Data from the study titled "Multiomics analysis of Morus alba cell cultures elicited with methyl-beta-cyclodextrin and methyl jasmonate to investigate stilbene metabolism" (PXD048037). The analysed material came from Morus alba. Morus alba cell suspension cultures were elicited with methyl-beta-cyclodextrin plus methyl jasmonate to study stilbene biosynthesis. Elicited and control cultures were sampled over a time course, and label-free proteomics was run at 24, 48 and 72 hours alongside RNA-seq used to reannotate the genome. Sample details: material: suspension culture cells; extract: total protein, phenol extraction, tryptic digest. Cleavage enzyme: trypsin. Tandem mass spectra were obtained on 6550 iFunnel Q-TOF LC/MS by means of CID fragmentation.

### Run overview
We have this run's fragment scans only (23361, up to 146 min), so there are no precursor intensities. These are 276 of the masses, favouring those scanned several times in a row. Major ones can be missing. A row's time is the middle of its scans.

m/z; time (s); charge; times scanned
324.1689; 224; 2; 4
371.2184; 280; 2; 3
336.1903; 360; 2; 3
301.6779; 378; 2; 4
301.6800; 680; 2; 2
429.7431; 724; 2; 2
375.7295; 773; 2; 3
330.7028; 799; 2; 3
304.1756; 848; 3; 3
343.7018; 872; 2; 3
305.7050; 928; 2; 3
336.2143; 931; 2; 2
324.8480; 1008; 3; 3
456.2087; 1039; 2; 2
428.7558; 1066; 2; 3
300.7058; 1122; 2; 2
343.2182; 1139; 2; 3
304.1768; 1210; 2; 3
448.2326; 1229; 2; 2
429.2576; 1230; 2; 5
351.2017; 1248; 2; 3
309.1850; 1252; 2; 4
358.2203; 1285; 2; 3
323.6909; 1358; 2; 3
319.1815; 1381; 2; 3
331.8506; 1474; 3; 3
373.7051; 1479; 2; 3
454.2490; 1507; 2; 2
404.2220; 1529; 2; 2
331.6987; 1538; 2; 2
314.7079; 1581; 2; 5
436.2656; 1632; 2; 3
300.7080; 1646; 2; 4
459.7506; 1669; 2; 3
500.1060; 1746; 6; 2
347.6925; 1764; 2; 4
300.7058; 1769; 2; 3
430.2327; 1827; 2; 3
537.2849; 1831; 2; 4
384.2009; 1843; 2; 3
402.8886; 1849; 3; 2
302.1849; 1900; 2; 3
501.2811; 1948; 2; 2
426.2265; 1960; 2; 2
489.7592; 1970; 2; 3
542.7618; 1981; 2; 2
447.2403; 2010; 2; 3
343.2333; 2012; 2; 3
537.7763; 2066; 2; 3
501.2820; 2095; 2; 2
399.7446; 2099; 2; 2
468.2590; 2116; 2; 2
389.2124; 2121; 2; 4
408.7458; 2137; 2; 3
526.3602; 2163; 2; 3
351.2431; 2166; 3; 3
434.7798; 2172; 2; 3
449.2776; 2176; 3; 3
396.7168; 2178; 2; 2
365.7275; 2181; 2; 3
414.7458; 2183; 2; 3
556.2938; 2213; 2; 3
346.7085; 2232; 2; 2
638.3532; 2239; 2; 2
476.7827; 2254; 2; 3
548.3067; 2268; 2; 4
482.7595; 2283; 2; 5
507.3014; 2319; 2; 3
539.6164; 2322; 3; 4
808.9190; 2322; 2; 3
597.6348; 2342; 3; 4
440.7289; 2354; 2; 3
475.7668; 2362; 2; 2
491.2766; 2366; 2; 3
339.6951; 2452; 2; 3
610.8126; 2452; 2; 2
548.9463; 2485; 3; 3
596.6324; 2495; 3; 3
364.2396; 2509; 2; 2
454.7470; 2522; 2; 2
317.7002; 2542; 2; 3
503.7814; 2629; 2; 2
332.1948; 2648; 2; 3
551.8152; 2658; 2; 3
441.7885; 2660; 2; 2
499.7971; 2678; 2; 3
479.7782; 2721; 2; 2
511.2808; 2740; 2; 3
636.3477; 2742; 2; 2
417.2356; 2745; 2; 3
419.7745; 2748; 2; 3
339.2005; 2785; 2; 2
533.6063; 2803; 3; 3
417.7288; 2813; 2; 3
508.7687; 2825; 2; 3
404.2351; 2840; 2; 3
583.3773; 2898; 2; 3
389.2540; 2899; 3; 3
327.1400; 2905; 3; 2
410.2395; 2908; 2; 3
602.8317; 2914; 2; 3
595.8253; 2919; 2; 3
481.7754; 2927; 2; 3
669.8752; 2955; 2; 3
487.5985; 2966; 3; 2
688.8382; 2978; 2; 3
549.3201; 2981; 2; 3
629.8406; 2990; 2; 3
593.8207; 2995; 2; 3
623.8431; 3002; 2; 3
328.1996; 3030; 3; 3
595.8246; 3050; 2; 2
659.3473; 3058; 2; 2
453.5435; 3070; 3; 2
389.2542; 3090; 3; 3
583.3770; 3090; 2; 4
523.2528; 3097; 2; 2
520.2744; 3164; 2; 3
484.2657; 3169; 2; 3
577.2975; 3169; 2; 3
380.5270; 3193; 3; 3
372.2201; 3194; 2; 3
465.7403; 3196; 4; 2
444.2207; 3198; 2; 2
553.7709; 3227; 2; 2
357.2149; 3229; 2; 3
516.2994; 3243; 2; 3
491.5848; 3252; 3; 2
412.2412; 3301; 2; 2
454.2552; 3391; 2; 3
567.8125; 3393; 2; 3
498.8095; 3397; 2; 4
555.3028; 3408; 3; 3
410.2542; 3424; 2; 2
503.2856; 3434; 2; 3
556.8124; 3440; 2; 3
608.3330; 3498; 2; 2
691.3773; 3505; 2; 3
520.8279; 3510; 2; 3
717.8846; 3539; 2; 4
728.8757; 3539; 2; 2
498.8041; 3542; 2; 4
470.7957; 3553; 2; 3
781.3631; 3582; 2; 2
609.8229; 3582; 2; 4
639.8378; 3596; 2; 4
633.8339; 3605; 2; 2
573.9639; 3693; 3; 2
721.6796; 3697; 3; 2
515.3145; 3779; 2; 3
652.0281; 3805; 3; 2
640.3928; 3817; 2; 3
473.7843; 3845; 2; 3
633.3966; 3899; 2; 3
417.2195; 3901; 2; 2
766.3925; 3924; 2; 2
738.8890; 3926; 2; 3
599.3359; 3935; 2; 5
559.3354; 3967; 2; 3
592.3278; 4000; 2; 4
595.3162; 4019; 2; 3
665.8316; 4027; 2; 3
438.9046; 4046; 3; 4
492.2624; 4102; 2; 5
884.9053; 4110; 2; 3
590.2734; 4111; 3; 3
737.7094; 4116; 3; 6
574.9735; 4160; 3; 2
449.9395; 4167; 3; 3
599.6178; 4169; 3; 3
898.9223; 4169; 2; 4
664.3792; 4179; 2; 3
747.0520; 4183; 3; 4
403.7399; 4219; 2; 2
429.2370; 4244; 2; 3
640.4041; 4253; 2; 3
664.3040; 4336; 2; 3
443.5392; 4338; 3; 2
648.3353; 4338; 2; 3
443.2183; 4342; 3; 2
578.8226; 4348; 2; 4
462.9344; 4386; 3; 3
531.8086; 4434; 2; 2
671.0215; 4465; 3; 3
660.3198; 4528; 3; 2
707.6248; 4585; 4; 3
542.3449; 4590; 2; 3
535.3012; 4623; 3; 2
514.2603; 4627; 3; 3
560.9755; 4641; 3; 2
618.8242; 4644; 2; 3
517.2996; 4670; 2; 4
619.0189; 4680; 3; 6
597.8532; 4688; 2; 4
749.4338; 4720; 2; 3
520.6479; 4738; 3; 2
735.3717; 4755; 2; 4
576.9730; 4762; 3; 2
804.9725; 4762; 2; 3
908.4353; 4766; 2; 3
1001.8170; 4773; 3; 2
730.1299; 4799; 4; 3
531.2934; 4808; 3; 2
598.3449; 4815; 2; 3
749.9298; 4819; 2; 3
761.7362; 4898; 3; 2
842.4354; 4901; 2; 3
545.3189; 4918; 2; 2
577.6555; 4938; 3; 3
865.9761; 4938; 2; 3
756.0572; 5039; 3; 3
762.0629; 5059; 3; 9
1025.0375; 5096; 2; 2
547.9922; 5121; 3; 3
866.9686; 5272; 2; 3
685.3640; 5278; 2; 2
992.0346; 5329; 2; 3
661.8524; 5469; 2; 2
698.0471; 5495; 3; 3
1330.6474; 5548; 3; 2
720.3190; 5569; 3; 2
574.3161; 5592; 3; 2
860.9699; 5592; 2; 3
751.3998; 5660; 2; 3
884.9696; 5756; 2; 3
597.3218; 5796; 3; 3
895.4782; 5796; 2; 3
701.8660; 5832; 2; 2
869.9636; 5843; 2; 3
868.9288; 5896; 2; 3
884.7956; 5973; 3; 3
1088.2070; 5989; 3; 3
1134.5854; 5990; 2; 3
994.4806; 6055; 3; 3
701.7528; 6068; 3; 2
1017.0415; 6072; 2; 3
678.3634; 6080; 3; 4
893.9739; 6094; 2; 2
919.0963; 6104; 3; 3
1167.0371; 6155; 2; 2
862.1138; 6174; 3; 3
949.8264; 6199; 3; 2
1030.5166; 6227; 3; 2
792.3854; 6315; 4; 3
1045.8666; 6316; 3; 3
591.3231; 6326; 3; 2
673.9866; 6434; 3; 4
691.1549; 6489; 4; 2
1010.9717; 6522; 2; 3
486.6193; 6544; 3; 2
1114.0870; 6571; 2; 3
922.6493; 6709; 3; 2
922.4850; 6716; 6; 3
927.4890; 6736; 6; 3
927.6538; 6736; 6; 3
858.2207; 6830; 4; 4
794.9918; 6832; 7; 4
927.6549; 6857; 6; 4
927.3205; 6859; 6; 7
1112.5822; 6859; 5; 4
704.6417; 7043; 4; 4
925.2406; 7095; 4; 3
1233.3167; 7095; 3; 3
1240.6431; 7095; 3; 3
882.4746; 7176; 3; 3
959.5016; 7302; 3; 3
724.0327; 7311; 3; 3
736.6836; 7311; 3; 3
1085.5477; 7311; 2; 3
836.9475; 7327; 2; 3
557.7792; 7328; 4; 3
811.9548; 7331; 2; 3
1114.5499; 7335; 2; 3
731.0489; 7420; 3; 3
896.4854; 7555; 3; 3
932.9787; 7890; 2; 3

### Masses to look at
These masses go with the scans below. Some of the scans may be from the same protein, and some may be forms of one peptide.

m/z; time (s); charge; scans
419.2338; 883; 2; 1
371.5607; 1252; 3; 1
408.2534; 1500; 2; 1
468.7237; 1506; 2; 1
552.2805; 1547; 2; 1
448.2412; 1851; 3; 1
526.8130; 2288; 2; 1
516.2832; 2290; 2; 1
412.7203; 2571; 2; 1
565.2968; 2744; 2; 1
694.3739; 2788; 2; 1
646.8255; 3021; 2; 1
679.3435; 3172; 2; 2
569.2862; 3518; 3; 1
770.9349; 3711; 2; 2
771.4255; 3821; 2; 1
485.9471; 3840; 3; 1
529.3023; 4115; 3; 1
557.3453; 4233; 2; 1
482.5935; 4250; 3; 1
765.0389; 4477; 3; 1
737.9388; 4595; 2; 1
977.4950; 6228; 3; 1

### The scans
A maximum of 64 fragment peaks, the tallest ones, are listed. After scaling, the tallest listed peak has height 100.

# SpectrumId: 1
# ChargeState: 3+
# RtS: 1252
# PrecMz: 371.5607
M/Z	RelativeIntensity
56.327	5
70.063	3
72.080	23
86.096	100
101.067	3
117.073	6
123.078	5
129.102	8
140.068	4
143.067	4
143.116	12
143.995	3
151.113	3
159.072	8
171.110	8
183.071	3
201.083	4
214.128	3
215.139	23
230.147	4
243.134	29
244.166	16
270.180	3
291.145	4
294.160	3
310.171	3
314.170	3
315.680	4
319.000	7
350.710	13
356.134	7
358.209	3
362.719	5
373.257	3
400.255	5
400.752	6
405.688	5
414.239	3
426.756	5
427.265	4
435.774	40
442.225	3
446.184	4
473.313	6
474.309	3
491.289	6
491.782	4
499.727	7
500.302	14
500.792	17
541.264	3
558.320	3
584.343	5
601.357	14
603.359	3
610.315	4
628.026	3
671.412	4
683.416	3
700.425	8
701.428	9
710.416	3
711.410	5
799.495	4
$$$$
Interpreted peaks: 244.166 y2; 473.313 y4; 601.357 y5; 700.425 y6; 799.495 y7; 400.255 y7(2+); 435.774 y8(2+); 500.302 y9(2+); 243.134 b2; 314.170 b3; 129.102 y1-H2O; 584.343 y5-NH3; 683.416 y6-NH3; 427.265 y8-NH3(2+); 491.289 y9-H2O(2+); 491.782 y9-NH3(2+); 215.139 a2; 230.147 int. TK; 270.180 int. AVV; 358.209 int. QTK; 70.063 imm(P); 72.080 imm(V); 86.096 imm(L/I)
Proposed peptide: IEAVVQTKPK
ID confidence: very high
From: Probable voltage-gated potassium channel subunit beta (L484_017907, W9R938, Morus notabilis)

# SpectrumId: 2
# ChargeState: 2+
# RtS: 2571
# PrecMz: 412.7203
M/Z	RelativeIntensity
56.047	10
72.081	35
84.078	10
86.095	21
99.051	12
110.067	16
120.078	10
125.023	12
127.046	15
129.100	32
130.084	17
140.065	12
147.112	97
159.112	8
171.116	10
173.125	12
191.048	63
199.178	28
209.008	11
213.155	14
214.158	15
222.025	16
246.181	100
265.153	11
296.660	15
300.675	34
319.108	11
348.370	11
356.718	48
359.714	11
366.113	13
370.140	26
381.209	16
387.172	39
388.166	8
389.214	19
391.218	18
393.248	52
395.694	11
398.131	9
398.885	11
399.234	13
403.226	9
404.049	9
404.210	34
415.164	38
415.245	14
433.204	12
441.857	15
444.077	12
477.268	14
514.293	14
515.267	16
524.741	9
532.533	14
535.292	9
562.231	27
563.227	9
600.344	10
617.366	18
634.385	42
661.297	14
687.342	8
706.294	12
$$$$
Interpreted peaks: 147.112 y1; 246.181 y2; 393.248 y3; 319.108 b3; 415.164 b4-NH3; 562.231 b5-NH3; 661.297 b6-NH3; 404.210 prec-NH3(2+); 72.081 imm(V); 86.095 imm(L/I)
Proposed peptide: M[Oxidation]GNLFVK
ID confidence: high
From: Vacuolar protein sorting-associated protein 20-1-like protein (L484_014959, W9SI72, Morus notabilis)

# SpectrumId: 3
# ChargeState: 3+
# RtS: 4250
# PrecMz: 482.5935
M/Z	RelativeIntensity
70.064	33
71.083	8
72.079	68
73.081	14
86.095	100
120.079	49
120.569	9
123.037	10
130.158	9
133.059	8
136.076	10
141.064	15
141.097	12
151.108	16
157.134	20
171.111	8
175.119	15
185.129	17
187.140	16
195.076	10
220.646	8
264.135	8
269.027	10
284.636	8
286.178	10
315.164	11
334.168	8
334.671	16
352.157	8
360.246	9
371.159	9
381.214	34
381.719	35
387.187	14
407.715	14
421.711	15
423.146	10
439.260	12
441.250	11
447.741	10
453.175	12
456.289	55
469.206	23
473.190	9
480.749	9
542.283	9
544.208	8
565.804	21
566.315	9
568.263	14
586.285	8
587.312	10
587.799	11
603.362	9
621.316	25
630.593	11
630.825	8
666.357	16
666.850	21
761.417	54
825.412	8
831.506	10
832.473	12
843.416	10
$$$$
Interpreted peaks: 761.417 y6; 381.214 y6(2+); 586.285 b7; 387.187 y3-NH3; 568.263 b7-H2O; 286.178 int. VSV; 70.064 imm(P); 72.079 imm(V); 86.095 imm(L/I); 120.079 imm(F); 73.081 imm(V)+i
Proposed peptide: VGGGEVSVPFLQEK
ID confidence: low
From: DNA damage-inducible protein 1 (L484_023749, W9RCT4, Morus notabilis), if the peptide is right

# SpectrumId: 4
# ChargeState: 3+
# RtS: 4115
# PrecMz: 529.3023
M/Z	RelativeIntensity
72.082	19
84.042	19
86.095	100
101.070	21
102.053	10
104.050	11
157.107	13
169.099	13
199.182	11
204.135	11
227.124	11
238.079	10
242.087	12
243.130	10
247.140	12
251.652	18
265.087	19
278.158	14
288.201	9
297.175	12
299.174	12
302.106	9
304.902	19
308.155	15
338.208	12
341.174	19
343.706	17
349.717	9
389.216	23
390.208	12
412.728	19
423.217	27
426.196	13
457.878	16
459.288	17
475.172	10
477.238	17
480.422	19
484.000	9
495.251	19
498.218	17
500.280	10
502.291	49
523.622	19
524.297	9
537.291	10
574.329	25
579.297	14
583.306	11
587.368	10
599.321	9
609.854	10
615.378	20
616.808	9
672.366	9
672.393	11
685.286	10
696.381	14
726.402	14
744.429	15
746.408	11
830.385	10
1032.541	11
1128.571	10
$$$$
Interpreted peaks: 204.135 y2; 389.216 y4; 502.291 y5; 251.652 y5(2+); 615.378 y6; 744.429 y7; 672.393 y12(2+); 243.130 b2; 500.280 b4; 726.402 y7-H2O; 599.321 y11-H2O(2+); 583.306 b5-H2O; 696.381 b6-H2O; 412.728 b7-H2O(2+); 523.622 prec-NH3(3+); 299.174 int. IGQ; 86.095 imm(L/I); 101.070 imm(Q)
Proposed peptide: ELKETLQEIIGQGK
ID confidence: high
From: ATP synthase subunit O (L484_012522, W9QMG5, Morus notabilis)

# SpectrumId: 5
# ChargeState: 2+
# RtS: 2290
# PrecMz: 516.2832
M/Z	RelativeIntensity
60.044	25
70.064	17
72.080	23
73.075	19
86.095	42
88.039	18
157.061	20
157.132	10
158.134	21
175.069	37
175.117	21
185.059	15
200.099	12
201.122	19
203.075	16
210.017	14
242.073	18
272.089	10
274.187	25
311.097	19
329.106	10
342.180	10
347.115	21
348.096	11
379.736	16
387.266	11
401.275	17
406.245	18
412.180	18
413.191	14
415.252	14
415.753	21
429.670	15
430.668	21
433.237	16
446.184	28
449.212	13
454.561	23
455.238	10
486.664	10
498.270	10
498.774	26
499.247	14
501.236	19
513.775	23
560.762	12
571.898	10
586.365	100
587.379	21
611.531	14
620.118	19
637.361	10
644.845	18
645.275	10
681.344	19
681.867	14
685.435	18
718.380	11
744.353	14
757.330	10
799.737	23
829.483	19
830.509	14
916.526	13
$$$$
Interpreted peaks: 175.117 y1; 274.187 y2; 387.266 y3; 586.365 y5; 685.435 y6; 829.483 y8; 415.252 y8(2+); 916.526 y9; 347.115 b4; 446.184 b5; 645.275 b7; 406.245 y8-H2O(2+); 185.059 b2-H2O; 272.089 b3-H2O; 329.106 b4-H2O; 88.039 a1; 175.069 a2; 60.044 imm(S); 72.080 imm(V); 86.095 imm(L/I)
Proposed peptide: DSSGVAQLVR
ID confidence: high
From: EF-hand domain-containing protein (L484_024582, W9S6W9, Morus notabilis)

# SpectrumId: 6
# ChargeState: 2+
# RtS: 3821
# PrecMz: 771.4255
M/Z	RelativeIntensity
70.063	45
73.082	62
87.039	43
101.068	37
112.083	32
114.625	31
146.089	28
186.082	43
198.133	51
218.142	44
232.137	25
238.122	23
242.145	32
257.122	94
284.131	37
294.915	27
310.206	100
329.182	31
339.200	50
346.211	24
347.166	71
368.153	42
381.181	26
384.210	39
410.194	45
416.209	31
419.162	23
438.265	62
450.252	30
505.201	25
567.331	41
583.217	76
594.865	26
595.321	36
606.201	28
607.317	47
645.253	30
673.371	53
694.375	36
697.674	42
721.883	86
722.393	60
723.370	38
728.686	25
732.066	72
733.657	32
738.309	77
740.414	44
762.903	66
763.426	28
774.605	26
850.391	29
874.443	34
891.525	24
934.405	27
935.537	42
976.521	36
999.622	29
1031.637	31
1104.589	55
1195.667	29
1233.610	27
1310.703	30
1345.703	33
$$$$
Interpreted peaks: 232.137 y2; 347.166 y3; 607.317 y5; 976.521 y8; 1104.589 y9; 1345.703 y11; 673.371 y11(2+); 721.883 y12(2+); 310.206 b3; 438.265 b4; 694.375 b6; 935.537 b8; 1195.667 b10; 1310.703 b11; 762.903 prec-NH3(2+); 339.200 int. PLQ; 595.321 int. PLQQQ; 723.370 int. PLQQQQ; 70.063 imm(P)
Proposed peptide: VPLQQQQLLFN[Deamidated]GR
ID confidence: very high
From: DNA damage-inducible protein 1 (L484_023749, W9RCT4, Morus notabilis)

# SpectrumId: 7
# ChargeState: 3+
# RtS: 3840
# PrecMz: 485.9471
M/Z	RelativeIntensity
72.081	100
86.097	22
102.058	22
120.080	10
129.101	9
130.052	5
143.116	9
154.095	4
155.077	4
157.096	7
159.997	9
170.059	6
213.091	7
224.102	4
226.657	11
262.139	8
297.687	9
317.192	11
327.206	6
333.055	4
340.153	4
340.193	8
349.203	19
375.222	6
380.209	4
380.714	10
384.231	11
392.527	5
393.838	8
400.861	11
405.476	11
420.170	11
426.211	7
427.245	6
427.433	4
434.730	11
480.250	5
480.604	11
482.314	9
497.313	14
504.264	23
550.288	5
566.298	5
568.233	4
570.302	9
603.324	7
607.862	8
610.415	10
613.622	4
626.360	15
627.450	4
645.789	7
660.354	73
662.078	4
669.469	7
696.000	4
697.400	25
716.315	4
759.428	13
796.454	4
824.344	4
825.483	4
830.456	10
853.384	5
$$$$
Interpreted peaks: 262.139 y2; 375.222 y3; 504.264 y4; 603.324 y5; 660.354 y6; 759.428 y7; 380.209 y7(2+); 830.456 y8; 480.250 y9(2+); 384.231 b3; 497.313 b4; 626.360 b5; 697.400 b6; 349.203 b6(2+); 796.454 b7; 427.245 b8(2+); 129.101 y1-H2O; 340.193 b6-H2O(2+); 157.096 int. VG; 72.081 imm(V); 86.097 imm(L/I)
Proposed peptide: RLNLEAVGVELDK
ID confidence: very high
From: Glutathione reductase (GR, A0A6G8IU05, Morus alba)

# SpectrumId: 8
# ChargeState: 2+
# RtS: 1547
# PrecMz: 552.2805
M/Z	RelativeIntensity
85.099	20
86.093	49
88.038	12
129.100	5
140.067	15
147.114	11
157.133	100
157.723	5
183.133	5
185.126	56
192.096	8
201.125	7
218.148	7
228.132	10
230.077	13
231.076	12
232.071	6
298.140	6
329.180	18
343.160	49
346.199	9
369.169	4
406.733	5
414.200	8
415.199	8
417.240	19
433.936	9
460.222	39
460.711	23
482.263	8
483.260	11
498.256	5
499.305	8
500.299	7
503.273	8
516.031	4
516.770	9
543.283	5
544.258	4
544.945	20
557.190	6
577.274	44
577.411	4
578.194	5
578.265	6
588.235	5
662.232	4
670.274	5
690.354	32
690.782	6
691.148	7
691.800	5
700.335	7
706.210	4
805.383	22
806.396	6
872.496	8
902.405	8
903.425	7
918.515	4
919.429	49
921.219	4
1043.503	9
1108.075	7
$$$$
Interpreted peaks: 147.114 y1; 218.148 y2; 417.240 y4; 577.274 y5; 690.354 y6; 805.383 y7; 919.429 y8; 460.222 y8(2+); 516.770 y9(2+); 185.126 b2; 414.200 b4; 201.125 y2-NH3; 329.180 y3-NH3; 902.405 y8-NH3; 670.274 b6-NH3; 157.133 a2; 543.283 prec-H2O(2+); 228.132 int. IN; 230.077 int. ND; 343.160 int. IND; 88.038 imm(D)
Proposed peptide: AINDIC[Carbamidomethyl]AQAK
ID confidence: very high
From: ATP synthase subunit O (L484_012522, W9QMG5, Morus notabilis)

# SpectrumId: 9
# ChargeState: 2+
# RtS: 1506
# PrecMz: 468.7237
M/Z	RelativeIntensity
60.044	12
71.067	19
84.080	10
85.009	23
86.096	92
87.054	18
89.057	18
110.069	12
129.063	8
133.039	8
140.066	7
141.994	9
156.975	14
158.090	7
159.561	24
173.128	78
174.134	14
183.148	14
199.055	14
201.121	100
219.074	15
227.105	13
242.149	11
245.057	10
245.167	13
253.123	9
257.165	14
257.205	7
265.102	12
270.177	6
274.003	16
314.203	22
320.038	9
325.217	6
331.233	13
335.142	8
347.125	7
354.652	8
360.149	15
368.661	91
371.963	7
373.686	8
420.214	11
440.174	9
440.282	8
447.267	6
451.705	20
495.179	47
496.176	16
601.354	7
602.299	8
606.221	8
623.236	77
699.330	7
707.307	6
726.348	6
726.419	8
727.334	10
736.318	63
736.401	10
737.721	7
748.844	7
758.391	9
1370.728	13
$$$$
Interpreted peaks: 335.142 y2; 495.179 y3; 623.236 y4; 736.318 y5; 368.661 y5(2+); 201.121 b2; 314.203 b3; 602.299 b5; 158.090 y1-NH3; 606.221 y4-NH3; 360.149 y5-NH3(2+); 60.044 a1; 173.128 a2; 242.149 int. LQ; 86.096 imm(L/I)
Proposed peptide: SLLQC[Carbamidomethyl]C[Carbamidomethyl]R
ID confidence: moderate
From: Probable voltage-gated potassium channel subunit beta (L484_017907, W9R938, Morus notabilis), if the peptide is right

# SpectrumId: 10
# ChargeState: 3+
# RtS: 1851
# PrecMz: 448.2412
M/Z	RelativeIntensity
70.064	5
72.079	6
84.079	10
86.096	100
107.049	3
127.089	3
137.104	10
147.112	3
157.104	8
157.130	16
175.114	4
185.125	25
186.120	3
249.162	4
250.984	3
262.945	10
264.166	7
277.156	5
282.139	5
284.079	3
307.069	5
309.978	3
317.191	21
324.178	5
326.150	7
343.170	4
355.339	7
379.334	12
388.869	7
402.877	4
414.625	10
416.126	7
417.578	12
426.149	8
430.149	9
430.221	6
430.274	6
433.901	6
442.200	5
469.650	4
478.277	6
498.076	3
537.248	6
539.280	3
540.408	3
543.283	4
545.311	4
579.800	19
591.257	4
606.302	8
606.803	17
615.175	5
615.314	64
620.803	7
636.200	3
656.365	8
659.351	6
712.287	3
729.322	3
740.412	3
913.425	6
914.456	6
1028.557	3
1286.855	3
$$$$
Interpreted peaks: 317.191 y3; 430.274 y4; 545.311 y5; 659.351 y6; 579.800 y10(2+); 615.314 y11(2+); 185.125 b2; 913.425 b8; 606.302 y11-H2O(2+); 606.803 y11-NH3(2+); 282.139 b3-H2O; 157.130 a2; 343.170 int. ADR; 72.079 imm(V); 86.096 imm(L/I)
Proposed peptide: IADRVENDLAAR
ID confidence: very high
From: C2 domain-containing protein (L484_026371, W9QXX3, Morus notabilis)

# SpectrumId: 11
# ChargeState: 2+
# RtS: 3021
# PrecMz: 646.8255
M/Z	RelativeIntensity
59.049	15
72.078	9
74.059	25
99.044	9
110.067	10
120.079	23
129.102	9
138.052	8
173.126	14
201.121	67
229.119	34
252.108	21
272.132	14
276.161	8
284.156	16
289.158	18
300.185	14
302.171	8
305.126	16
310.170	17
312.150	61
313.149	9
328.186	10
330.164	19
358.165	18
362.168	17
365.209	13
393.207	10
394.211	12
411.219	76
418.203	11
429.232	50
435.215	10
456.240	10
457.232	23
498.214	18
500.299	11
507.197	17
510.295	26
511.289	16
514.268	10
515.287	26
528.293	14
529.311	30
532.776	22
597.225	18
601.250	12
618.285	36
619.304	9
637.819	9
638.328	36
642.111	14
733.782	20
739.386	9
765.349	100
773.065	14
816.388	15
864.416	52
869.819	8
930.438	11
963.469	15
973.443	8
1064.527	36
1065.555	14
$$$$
Interpreted peaks: 289.158 y2; 418.203 y3; 618.285 y5; 765.349 y6; 864.416 y7; 963.469 y8; 1064.527 y9; 532.776 y9(2+); 229.119 b2; 330.164 b3; 429.232 b4; 528.293 b5; 272.132 y2-NH3; 601.250 y5-NH3; 312.150 b3-H2O; 411.219 b4-H2O; 510.295 b5-H2O; 201.121 a2; 302.171 a3; 637.819 prec-H2O(2+); 72.078 imm(V); 74.059 imm(T); 120.079 imm(F)
Proposed peptide: EVTVVFAEENR
ID confidence: very high
From: Serine/arginine-rich splicing factor 10 (L484_002329, W9R5E2, Morus notabilis)

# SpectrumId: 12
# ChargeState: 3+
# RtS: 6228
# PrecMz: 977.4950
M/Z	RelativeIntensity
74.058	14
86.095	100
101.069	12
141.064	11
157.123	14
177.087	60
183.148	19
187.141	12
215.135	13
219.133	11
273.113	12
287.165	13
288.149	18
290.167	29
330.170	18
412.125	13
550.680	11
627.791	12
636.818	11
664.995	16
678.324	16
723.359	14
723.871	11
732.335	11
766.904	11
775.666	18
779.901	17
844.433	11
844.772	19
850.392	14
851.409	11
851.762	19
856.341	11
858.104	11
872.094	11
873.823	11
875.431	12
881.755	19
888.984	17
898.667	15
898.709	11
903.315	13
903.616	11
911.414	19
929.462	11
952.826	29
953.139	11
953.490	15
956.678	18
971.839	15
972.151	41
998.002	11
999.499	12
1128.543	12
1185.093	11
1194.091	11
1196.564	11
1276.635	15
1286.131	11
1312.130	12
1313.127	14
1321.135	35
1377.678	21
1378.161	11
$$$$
Interpreted peaks: 177.087 y2; 290.167 y3; 723.359 b14(2+); 779.901 b15(2+); 1128.543 b22(2+); 1185.093 b23(2+); 1321.135 b26(2+); 1377.678 b27(2+); 678.324 y14-NH3(2+); 998.002 y20-H2O(2+); 1313.127 y26-H2O(2+); 1276.635 b25-H2O(2+); 1312.130 b26-H2O(2+); 86.095 imm(L/I)
Proposed peptide: LSSATTDLEKAEAQIGVDMHSALNSALTG
ID confidence: low
From: ATP synthase subunit delta', mitochondrial (L484_008025, W9QU14, Morus notabilis), if the peptide is right

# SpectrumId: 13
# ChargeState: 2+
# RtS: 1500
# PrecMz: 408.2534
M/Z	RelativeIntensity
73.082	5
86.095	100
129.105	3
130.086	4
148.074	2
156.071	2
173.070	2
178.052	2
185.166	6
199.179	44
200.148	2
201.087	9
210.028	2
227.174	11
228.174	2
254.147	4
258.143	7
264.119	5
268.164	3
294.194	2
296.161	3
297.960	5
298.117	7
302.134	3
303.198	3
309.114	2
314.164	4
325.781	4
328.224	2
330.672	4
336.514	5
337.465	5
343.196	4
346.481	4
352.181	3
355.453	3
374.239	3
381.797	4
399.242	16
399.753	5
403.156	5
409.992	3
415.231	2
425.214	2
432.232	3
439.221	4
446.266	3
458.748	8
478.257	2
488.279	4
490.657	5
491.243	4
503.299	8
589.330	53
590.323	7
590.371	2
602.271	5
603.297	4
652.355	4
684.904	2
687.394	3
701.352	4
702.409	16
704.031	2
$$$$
Interpreted peaks: 303.198 y3; 374.239 y4; 488.279 y5; 589.330 y6; 702.409 y7; 227.174 b2; 328.224 b3; 130.086 y1-NH3; 343.196 y7-NH3(2+); 652.355 b7-NH3; 199.179 a2; 399.242 prec-H2O(2+); 86.095 imm(L/I)
Proposed peptide: LLTNAGVK
ID confidence: very high
From: Glutathione reductase (GR, A0A6G8IU05, Morus alba)

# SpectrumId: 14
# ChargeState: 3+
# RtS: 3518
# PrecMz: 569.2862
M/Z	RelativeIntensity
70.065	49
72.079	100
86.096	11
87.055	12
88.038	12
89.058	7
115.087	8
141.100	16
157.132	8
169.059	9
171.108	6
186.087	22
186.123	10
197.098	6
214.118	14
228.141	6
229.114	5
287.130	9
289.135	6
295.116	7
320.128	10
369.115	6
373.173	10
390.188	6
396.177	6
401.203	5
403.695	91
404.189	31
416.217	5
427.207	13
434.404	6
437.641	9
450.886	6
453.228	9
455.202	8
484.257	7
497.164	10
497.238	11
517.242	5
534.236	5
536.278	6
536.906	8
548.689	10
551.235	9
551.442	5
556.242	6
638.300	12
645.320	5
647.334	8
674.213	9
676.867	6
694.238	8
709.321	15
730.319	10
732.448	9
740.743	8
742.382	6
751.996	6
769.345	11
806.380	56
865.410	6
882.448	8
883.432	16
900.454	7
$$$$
Interpreted peaks: 197.098 y3(2+); 638.300 y6; 709.321 y7; 806.380 y8; 403.695 y8(2+); 453.228 y9(2+); 186.087 b2; 287.130 b3; 900.454 b8; 742.382 y8-CH4SO; 169.059 b2-NH3; 455.202 b4-H2O; 556.242 b5-H2O; 882.448 b8-H2O; 883.432 b8-NH3; 186.123 int. NV-CO; 214.118 int. NV; 517.242 int. QTWT; 70.065 imm(P); 72.079 imm(V); 86.096 imm(L/I); 87.055 imm(N)
Proposed peptide: GQTWTLNVPAGTSM[Oxidation]AR
ID confidence: high
From: Osmotin (V5XVK5, Morus alba)

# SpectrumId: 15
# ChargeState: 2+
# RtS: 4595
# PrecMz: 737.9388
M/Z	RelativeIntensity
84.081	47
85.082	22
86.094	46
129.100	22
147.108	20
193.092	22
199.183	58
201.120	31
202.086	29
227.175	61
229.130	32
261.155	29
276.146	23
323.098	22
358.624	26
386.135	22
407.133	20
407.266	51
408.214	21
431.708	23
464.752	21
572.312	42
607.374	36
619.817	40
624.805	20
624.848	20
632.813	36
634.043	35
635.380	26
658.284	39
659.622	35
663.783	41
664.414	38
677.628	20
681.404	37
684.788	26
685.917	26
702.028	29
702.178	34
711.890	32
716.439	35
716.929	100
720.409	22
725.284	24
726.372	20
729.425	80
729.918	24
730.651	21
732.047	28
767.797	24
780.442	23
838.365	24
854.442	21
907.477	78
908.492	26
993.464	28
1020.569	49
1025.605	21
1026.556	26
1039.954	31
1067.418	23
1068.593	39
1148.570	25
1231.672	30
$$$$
Interpreted peaks: 407.266 y3; 607.374 y5; 664.414 y6; 907.477 y8; 1020.569 y9; 624.848 y11(2+); 681.404 y12(2+); 227.175 b2; 1068.593 b10; 129.100 y1-H2O; 1231.672 y11-NH3; 199.183 a2; 729.425 prec-NH3(2+); 84.081 imm(K-NH3); 86.094 imm(L/I)
Proposed peptide: LIGK[Carbamyl]LQDGTVFLK
ID confidence: high
From: peptidylprolyl isomerase (L484_015821, W9RDP0, Morus notabilis)

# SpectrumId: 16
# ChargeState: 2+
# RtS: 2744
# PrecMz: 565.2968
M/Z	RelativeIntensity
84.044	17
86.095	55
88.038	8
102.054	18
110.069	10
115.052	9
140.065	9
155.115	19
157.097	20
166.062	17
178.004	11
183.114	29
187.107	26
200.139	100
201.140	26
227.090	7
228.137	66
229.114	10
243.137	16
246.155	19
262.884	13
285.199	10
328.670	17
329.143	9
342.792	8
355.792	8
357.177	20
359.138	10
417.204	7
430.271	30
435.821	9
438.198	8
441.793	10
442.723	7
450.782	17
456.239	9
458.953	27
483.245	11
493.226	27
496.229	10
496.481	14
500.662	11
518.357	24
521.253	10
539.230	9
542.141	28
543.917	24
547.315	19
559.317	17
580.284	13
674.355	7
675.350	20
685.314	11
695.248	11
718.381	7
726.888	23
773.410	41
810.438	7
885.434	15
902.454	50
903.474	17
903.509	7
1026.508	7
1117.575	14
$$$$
Interpreted peaks: 246.155 y2; 430.271 y4; 559.317 y5; 674.355 y6; 773.410 y7; 902.454 y8; 228.137 b2; 357.177 b3; 456.239 b4; 328.670 y6-H2O(2+); 885.434 y8-NH3; 442.723 y8-H2O(2+); 200.139 a2; 84.044 imm(E-H2O); 86.095 imm(L/I); 88.038 imm(D); 102.054 imm(E)
Proposed peptide: NIEVDEALAR
ID confidence: very high
From: Bifunctional purine biosynthesis protein PurH (L484_015524, W9RJE8, Morus notabilis)

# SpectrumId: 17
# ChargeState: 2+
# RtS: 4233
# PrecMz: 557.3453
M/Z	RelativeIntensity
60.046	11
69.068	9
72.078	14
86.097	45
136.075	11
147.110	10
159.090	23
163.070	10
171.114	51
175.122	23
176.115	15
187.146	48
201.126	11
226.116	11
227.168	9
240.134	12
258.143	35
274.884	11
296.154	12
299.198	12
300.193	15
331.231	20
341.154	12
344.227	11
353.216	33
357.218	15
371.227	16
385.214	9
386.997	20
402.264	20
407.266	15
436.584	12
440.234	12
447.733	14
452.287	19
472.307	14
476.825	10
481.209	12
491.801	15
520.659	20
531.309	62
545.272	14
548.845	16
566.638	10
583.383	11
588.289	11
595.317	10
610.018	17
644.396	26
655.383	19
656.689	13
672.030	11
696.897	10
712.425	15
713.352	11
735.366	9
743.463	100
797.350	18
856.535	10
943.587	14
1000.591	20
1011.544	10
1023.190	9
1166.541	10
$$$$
Interpreted peaks: 147.110 y1; 331.231 y3; 402.264 y4; 531.309 y5; 644.396 y6; 743.463 y7; 856.535 y8; 943.587 y9; 1000.591 y10; 171.114 b2; 258.143 b3; 371.227 b4; 583.383 b6; 712.425 b7; 491.801 y10-H2O(2+); 240.134 b3-H2O; 353.216 b4-H2O; 452.287 b5-H2O; 548.845 prec-NH3(2+); 72.078 imm(V); 86.097 imm(L/I)
Proposed peptide: LGSIVIEAALK
ID confidence: very high
From: Acetyl-CoA acetyltransferase 1 (AACT1, A0A1D8KVU8, Morus alba)

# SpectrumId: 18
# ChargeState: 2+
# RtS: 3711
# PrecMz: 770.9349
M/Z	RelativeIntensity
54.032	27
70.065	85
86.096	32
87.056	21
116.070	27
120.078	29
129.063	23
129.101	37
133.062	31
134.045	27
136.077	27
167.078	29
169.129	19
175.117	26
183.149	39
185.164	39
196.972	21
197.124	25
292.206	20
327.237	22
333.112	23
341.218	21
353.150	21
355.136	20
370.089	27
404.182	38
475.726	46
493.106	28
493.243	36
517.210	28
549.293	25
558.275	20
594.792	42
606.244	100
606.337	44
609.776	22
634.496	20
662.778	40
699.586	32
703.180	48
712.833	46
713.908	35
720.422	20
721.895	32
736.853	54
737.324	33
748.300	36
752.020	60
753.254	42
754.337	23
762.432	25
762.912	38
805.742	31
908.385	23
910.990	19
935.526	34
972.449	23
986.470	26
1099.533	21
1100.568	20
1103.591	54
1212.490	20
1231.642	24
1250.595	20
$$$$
Compared with scan 6, the neutral mass is about 0.98 Da lighter. Shared peaks include scan 6's b8. Moved by the same mass: scan 6's y5 to 606.337, y9 to 1103.591.
Interpreted peaks: 175.117 y1; 493.243 y4; 606.337 y5; 1103.591 y9; 1231.642 y10; 197.124 b2; 935.526 b8; 292.206 b3-H2O; 549.293 b5-NH3; 169.129 a2; 762.432 prec-NH3(2+); 70.065 imm(P); 86.096 imm(L/I); 87.056 imm(N); 120.078 imm(F)
Proposed peptide: VPLQQQQLLFNGR
ID confidence: high
From: DNA damage-inducible protein 1 (L484_023749, W9RCT4, Morus notabilis)

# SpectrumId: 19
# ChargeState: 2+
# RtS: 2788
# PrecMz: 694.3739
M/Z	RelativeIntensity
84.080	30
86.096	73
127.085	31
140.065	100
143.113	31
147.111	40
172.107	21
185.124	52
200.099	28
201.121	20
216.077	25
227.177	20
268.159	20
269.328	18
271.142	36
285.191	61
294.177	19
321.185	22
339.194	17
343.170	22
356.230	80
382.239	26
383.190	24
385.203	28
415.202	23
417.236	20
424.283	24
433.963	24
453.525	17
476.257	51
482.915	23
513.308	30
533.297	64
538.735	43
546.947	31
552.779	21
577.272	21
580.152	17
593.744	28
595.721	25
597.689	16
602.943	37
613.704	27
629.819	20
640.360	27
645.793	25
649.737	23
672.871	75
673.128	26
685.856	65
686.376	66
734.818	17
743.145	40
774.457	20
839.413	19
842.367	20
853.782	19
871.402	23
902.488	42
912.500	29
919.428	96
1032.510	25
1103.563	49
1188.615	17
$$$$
Interpreted peaks: 147.111 y1; 577.272 y5; 919.428 y8; 1032.510 y9; 1103.563 y10; 285.191 b2; 356.230 b3; 201.121 y2-NH3; 685.856 prec-NH3(2+); 271.142 int. AQA; 84.080 imm(K-NH3); 86.096 imm(L/I)
Proposed peptide: LK[Carbamyl]AINDIC[Carbamidomethyl]AQAK
ID confidence: low
From: ATP synthase subunit O (L484_012522, W9QMG5, Morus notabilis), if the peptide is right

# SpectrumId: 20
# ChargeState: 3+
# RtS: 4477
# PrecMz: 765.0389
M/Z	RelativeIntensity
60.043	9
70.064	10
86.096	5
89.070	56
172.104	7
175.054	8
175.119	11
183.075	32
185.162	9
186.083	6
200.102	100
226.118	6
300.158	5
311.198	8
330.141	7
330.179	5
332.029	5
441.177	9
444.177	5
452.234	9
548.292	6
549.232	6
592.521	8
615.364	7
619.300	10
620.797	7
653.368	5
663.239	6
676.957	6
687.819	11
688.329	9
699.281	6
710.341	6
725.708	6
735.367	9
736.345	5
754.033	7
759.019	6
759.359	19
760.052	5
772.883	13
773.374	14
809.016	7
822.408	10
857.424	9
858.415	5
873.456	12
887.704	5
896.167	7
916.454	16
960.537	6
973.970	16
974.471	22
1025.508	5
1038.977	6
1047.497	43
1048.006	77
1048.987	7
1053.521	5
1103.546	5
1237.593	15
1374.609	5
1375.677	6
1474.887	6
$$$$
Interpreted peaks: 175.119 y1; 1053.521 y9; 1237.593 y11; 619.300 y11(2+); 687.819 y12(2+); 772.883 y14(2+); 822.408 y15(2+); 916.454 y17(2+); 973.970 y18(2+); 1047.497 y19(2+); 200.102 b2; 549.232 b5; 620.797 b12(2+); 735.367 y13-H2O(2+); 1038.977 y19-NH3(2+); 183.075 b2-NH3; 330.141 b3-NH3; 759.359 prec-NH3(3+); 70.064 imm(P); 86.096 imm(L/I); 974.471 y18(2+)+i; 1048.006 y19(2+)+i
Proposed peptide: AQFDSTVGIHPSAAEEFVTMR
ID confidence: very high
From: Glutathione reductase (GR, A0A6G8IU05, Morus alba)

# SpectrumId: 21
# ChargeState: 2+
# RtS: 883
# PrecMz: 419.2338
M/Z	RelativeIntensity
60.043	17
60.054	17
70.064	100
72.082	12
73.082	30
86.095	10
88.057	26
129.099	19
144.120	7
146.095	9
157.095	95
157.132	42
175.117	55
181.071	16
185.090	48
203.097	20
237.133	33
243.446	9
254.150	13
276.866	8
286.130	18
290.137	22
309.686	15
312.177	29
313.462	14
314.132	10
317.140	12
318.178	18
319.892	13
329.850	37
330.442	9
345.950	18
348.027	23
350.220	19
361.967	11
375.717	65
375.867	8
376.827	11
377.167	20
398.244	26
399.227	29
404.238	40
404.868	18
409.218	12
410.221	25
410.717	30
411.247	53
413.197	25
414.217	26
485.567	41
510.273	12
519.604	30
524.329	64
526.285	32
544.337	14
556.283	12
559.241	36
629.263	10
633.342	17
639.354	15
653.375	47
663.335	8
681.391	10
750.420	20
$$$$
Interpreted peaks: 175.117 y1; 312.177 y2; 411.247 y3; 524.329 y4; 653.375 y5; 750.420 y6; 375.717 y6(2+); 185.090 b2; 314.132 b3; 526.285 b5; 663.335 b6; 157.095 a2; 410.221 prec-H2O(2+); 410.717 prec-NH3(2+); 237.133 int. VH; 350.220 int. LVH; 60.043 imm(S); 70.064 imm(P); 72.082 imm(V); 86.095 imm(L/I)
Proposed peptide: SPELVHR
ID confidence: very high
From: Putative G3BP-like protein (L484_007006, W9RMT3, Morus notabilis)

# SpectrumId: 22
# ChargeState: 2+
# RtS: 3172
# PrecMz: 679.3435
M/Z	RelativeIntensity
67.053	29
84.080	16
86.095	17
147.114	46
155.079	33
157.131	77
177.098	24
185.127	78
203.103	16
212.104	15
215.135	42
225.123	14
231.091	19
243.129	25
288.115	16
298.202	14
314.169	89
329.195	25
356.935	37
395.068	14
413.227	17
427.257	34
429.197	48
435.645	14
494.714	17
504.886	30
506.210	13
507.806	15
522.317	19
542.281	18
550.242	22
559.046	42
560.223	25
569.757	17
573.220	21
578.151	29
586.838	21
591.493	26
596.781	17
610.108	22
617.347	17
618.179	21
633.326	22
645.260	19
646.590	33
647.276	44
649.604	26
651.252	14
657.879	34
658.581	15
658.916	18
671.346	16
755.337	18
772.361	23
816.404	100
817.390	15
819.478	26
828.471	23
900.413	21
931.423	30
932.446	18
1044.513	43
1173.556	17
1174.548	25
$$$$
Interpreted peaks: 147.114 y1; 816.404 y7; 931.423 y8; 1044.513 y9; 1173.556 y10; 185.127 b2; 314.169 b3; 427.257 b4; 542.281 b5; 157.131 a2; 84.080 imm(K-NH3); 86.095 imm(L/I)
Proposed peptide: ALEIDPNNMNVK
ID confidence: high
From: peptidylprolyl isomerase (L484_015821, W9RDP0, Morus notabilis)

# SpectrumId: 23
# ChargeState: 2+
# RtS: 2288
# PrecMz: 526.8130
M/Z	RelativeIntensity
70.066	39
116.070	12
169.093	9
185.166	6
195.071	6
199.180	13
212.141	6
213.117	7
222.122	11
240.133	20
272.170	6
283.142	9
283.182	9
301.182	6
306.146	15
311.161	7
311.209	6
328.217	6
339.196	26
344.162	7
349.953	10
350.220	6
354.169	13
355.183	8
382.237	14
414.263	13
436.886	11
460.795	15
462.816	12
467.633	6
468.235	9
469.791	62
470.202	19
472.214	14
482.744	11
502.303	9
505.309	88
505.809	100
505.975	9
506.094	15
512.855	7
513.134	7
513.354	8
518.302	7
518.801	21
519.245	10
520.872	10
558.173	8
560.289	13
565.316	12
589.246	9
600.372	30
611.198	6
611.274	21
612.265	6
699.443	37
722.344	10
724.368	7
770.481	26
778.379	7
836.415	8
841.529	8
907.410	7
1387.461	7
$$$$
Interpreted peaks: 272.170 y2; 513.354 y4; 600.372 y5; 699.443 y6; 770.481 y7; 841.529 y8; 469.791 y9(2+); 283.142 b3; 460.795 y9-H2O(2+); 518.302 prec-NH3(2+); 240.133 int. PAA; 70.066 imm(P)
Proposed peptide: [Carbamyl]-APAAVSIKPR
ID confidence: high
From: Acetyl-CoA acetyltransferase 1 (AACT1, A0A1D8KVU8, Morus alba)

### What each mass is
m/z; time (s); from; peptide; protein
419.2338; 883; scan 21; SPELVHR; Putative G3BP-like protein (W9RMT3)
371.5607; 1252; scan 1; IEAVVQTKPK; Probable voltage-gated potassium channel subunit beta (W9R938)
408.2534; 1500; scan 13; LLTNAGVK; Glutathione reductase (A0A6G8IU05)
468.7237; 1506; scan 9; SLLQC[Carbamidomethyl]C[Carbamidomethyl]R (uncertain); Probable voltage-gated potassium channel subunit beta (W9R938), if the peptide is right
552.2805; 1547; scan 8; AINDIC[Carbamidomethyl]AQAK; ATP synthase subunit O (W9QMG5)
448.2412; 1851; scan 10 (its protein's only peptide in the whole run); IADRVENDLAAR; C2 domain-containing protein (W9QXX3) (rests on one peptide)
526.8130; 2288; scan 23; [Carbamyl]-APAAVSIKPR; AACT1
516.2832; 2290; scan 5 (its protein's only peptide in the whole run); DSSGVAQLVR; EF-hand domain-containing protein (W9S6W9) (rests on one peptide)
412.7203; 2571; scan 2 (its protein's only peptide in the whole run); M[Oxidation]GNLFVK; Vacuolar protein sorting-associated protein 20-1-like protein (W9SI72) (rests on one peptide)
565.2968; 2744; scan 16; NIEVDEALAR; Bifunctional purine biosynthesis protein PurH (W9RJE8)
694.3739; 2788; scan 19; LK[Carbamyl]AINDIC[Carbamidomethyl]AQAK (only a guess); ATP synthase subunit O (W9QMG5), if the peptide is right
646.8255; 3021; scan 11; EVTVVFAEENR; Serine/arginine-rich splicing factor 10 (W9R5E2)
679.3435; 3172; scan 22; ALEIDPNNMNVK; peptidylprolyl isomerase (W9RDP0)
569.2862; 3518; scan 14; GQTWTLNVPAGTSM[Oxidation]AR; Osmotin (V5XVK5)
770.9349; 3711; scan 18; VPLQQQQLLFNGR; DNA damage-inducible protein 1 (W9RCT4)
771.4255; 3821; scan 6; VPLQQQQLLFN[Deamidated]GR; DNA damage-inducible protein 1 (W9RCT4)
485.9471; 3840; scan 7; RLNLEAVGVELDK; Glutathione reductase (A0A6G8IU05)
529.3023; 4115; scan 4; ELKETLQEIIGQGK; ATP synthase subunit O (W9QMG5)
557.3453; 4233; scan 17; LGSIVIEAALK; AACT1
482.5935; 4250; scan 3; VGGGEVSVPFLQEK (uncertain); DNA damage-inducible protein 1 (W9RCT4), if the peptide is right
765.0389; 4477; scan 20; AQFDSTVGIHPSAAEEFVTMR; Glutathione reductase (A0A6G8IU05)
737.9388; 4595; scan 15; LIGK[Carbamyl]LQDGTVFLK; peptidylprolyl isomerase (W9RDP0)
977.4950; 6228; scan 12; LSSATTDLEKAEAQIGVDMHSALNSALTG (uncertain); ATP synthase subunit delta', mitochondrial (W9QU14), if the peptide is right

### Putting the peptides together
- Scans 4 and 8: 2 peptides of ATP synthase subunit O (L484_012522, W9QMG5, Morus notabilis). These scans cover residues 158-167 and 223-236 of its 285 residues. Scan 19 may belong here too.
- Scans 7, 13 and 20: 3 peptides of Glutathione reductase (GR, A0A6G8IU05, Morus alba). These scans cover residues 130-137, 301-313 and 460-480 of its 496 residues.
- Scans 15 and 22: 2 peptides of peptidylprolyl isomerase (L484_015821, W9RDP0, Morus notabilis). These scans cover residues 297-309 and 490-501 of its 547 residues.
- Scans 17 and 23: 2 peptides of Acetyl-CoA acetyltransferase 1 (AACT1, A0A1D8KVU8, Morus alba). These scans cover residues 2-11 and 38-48 of its 403 residues.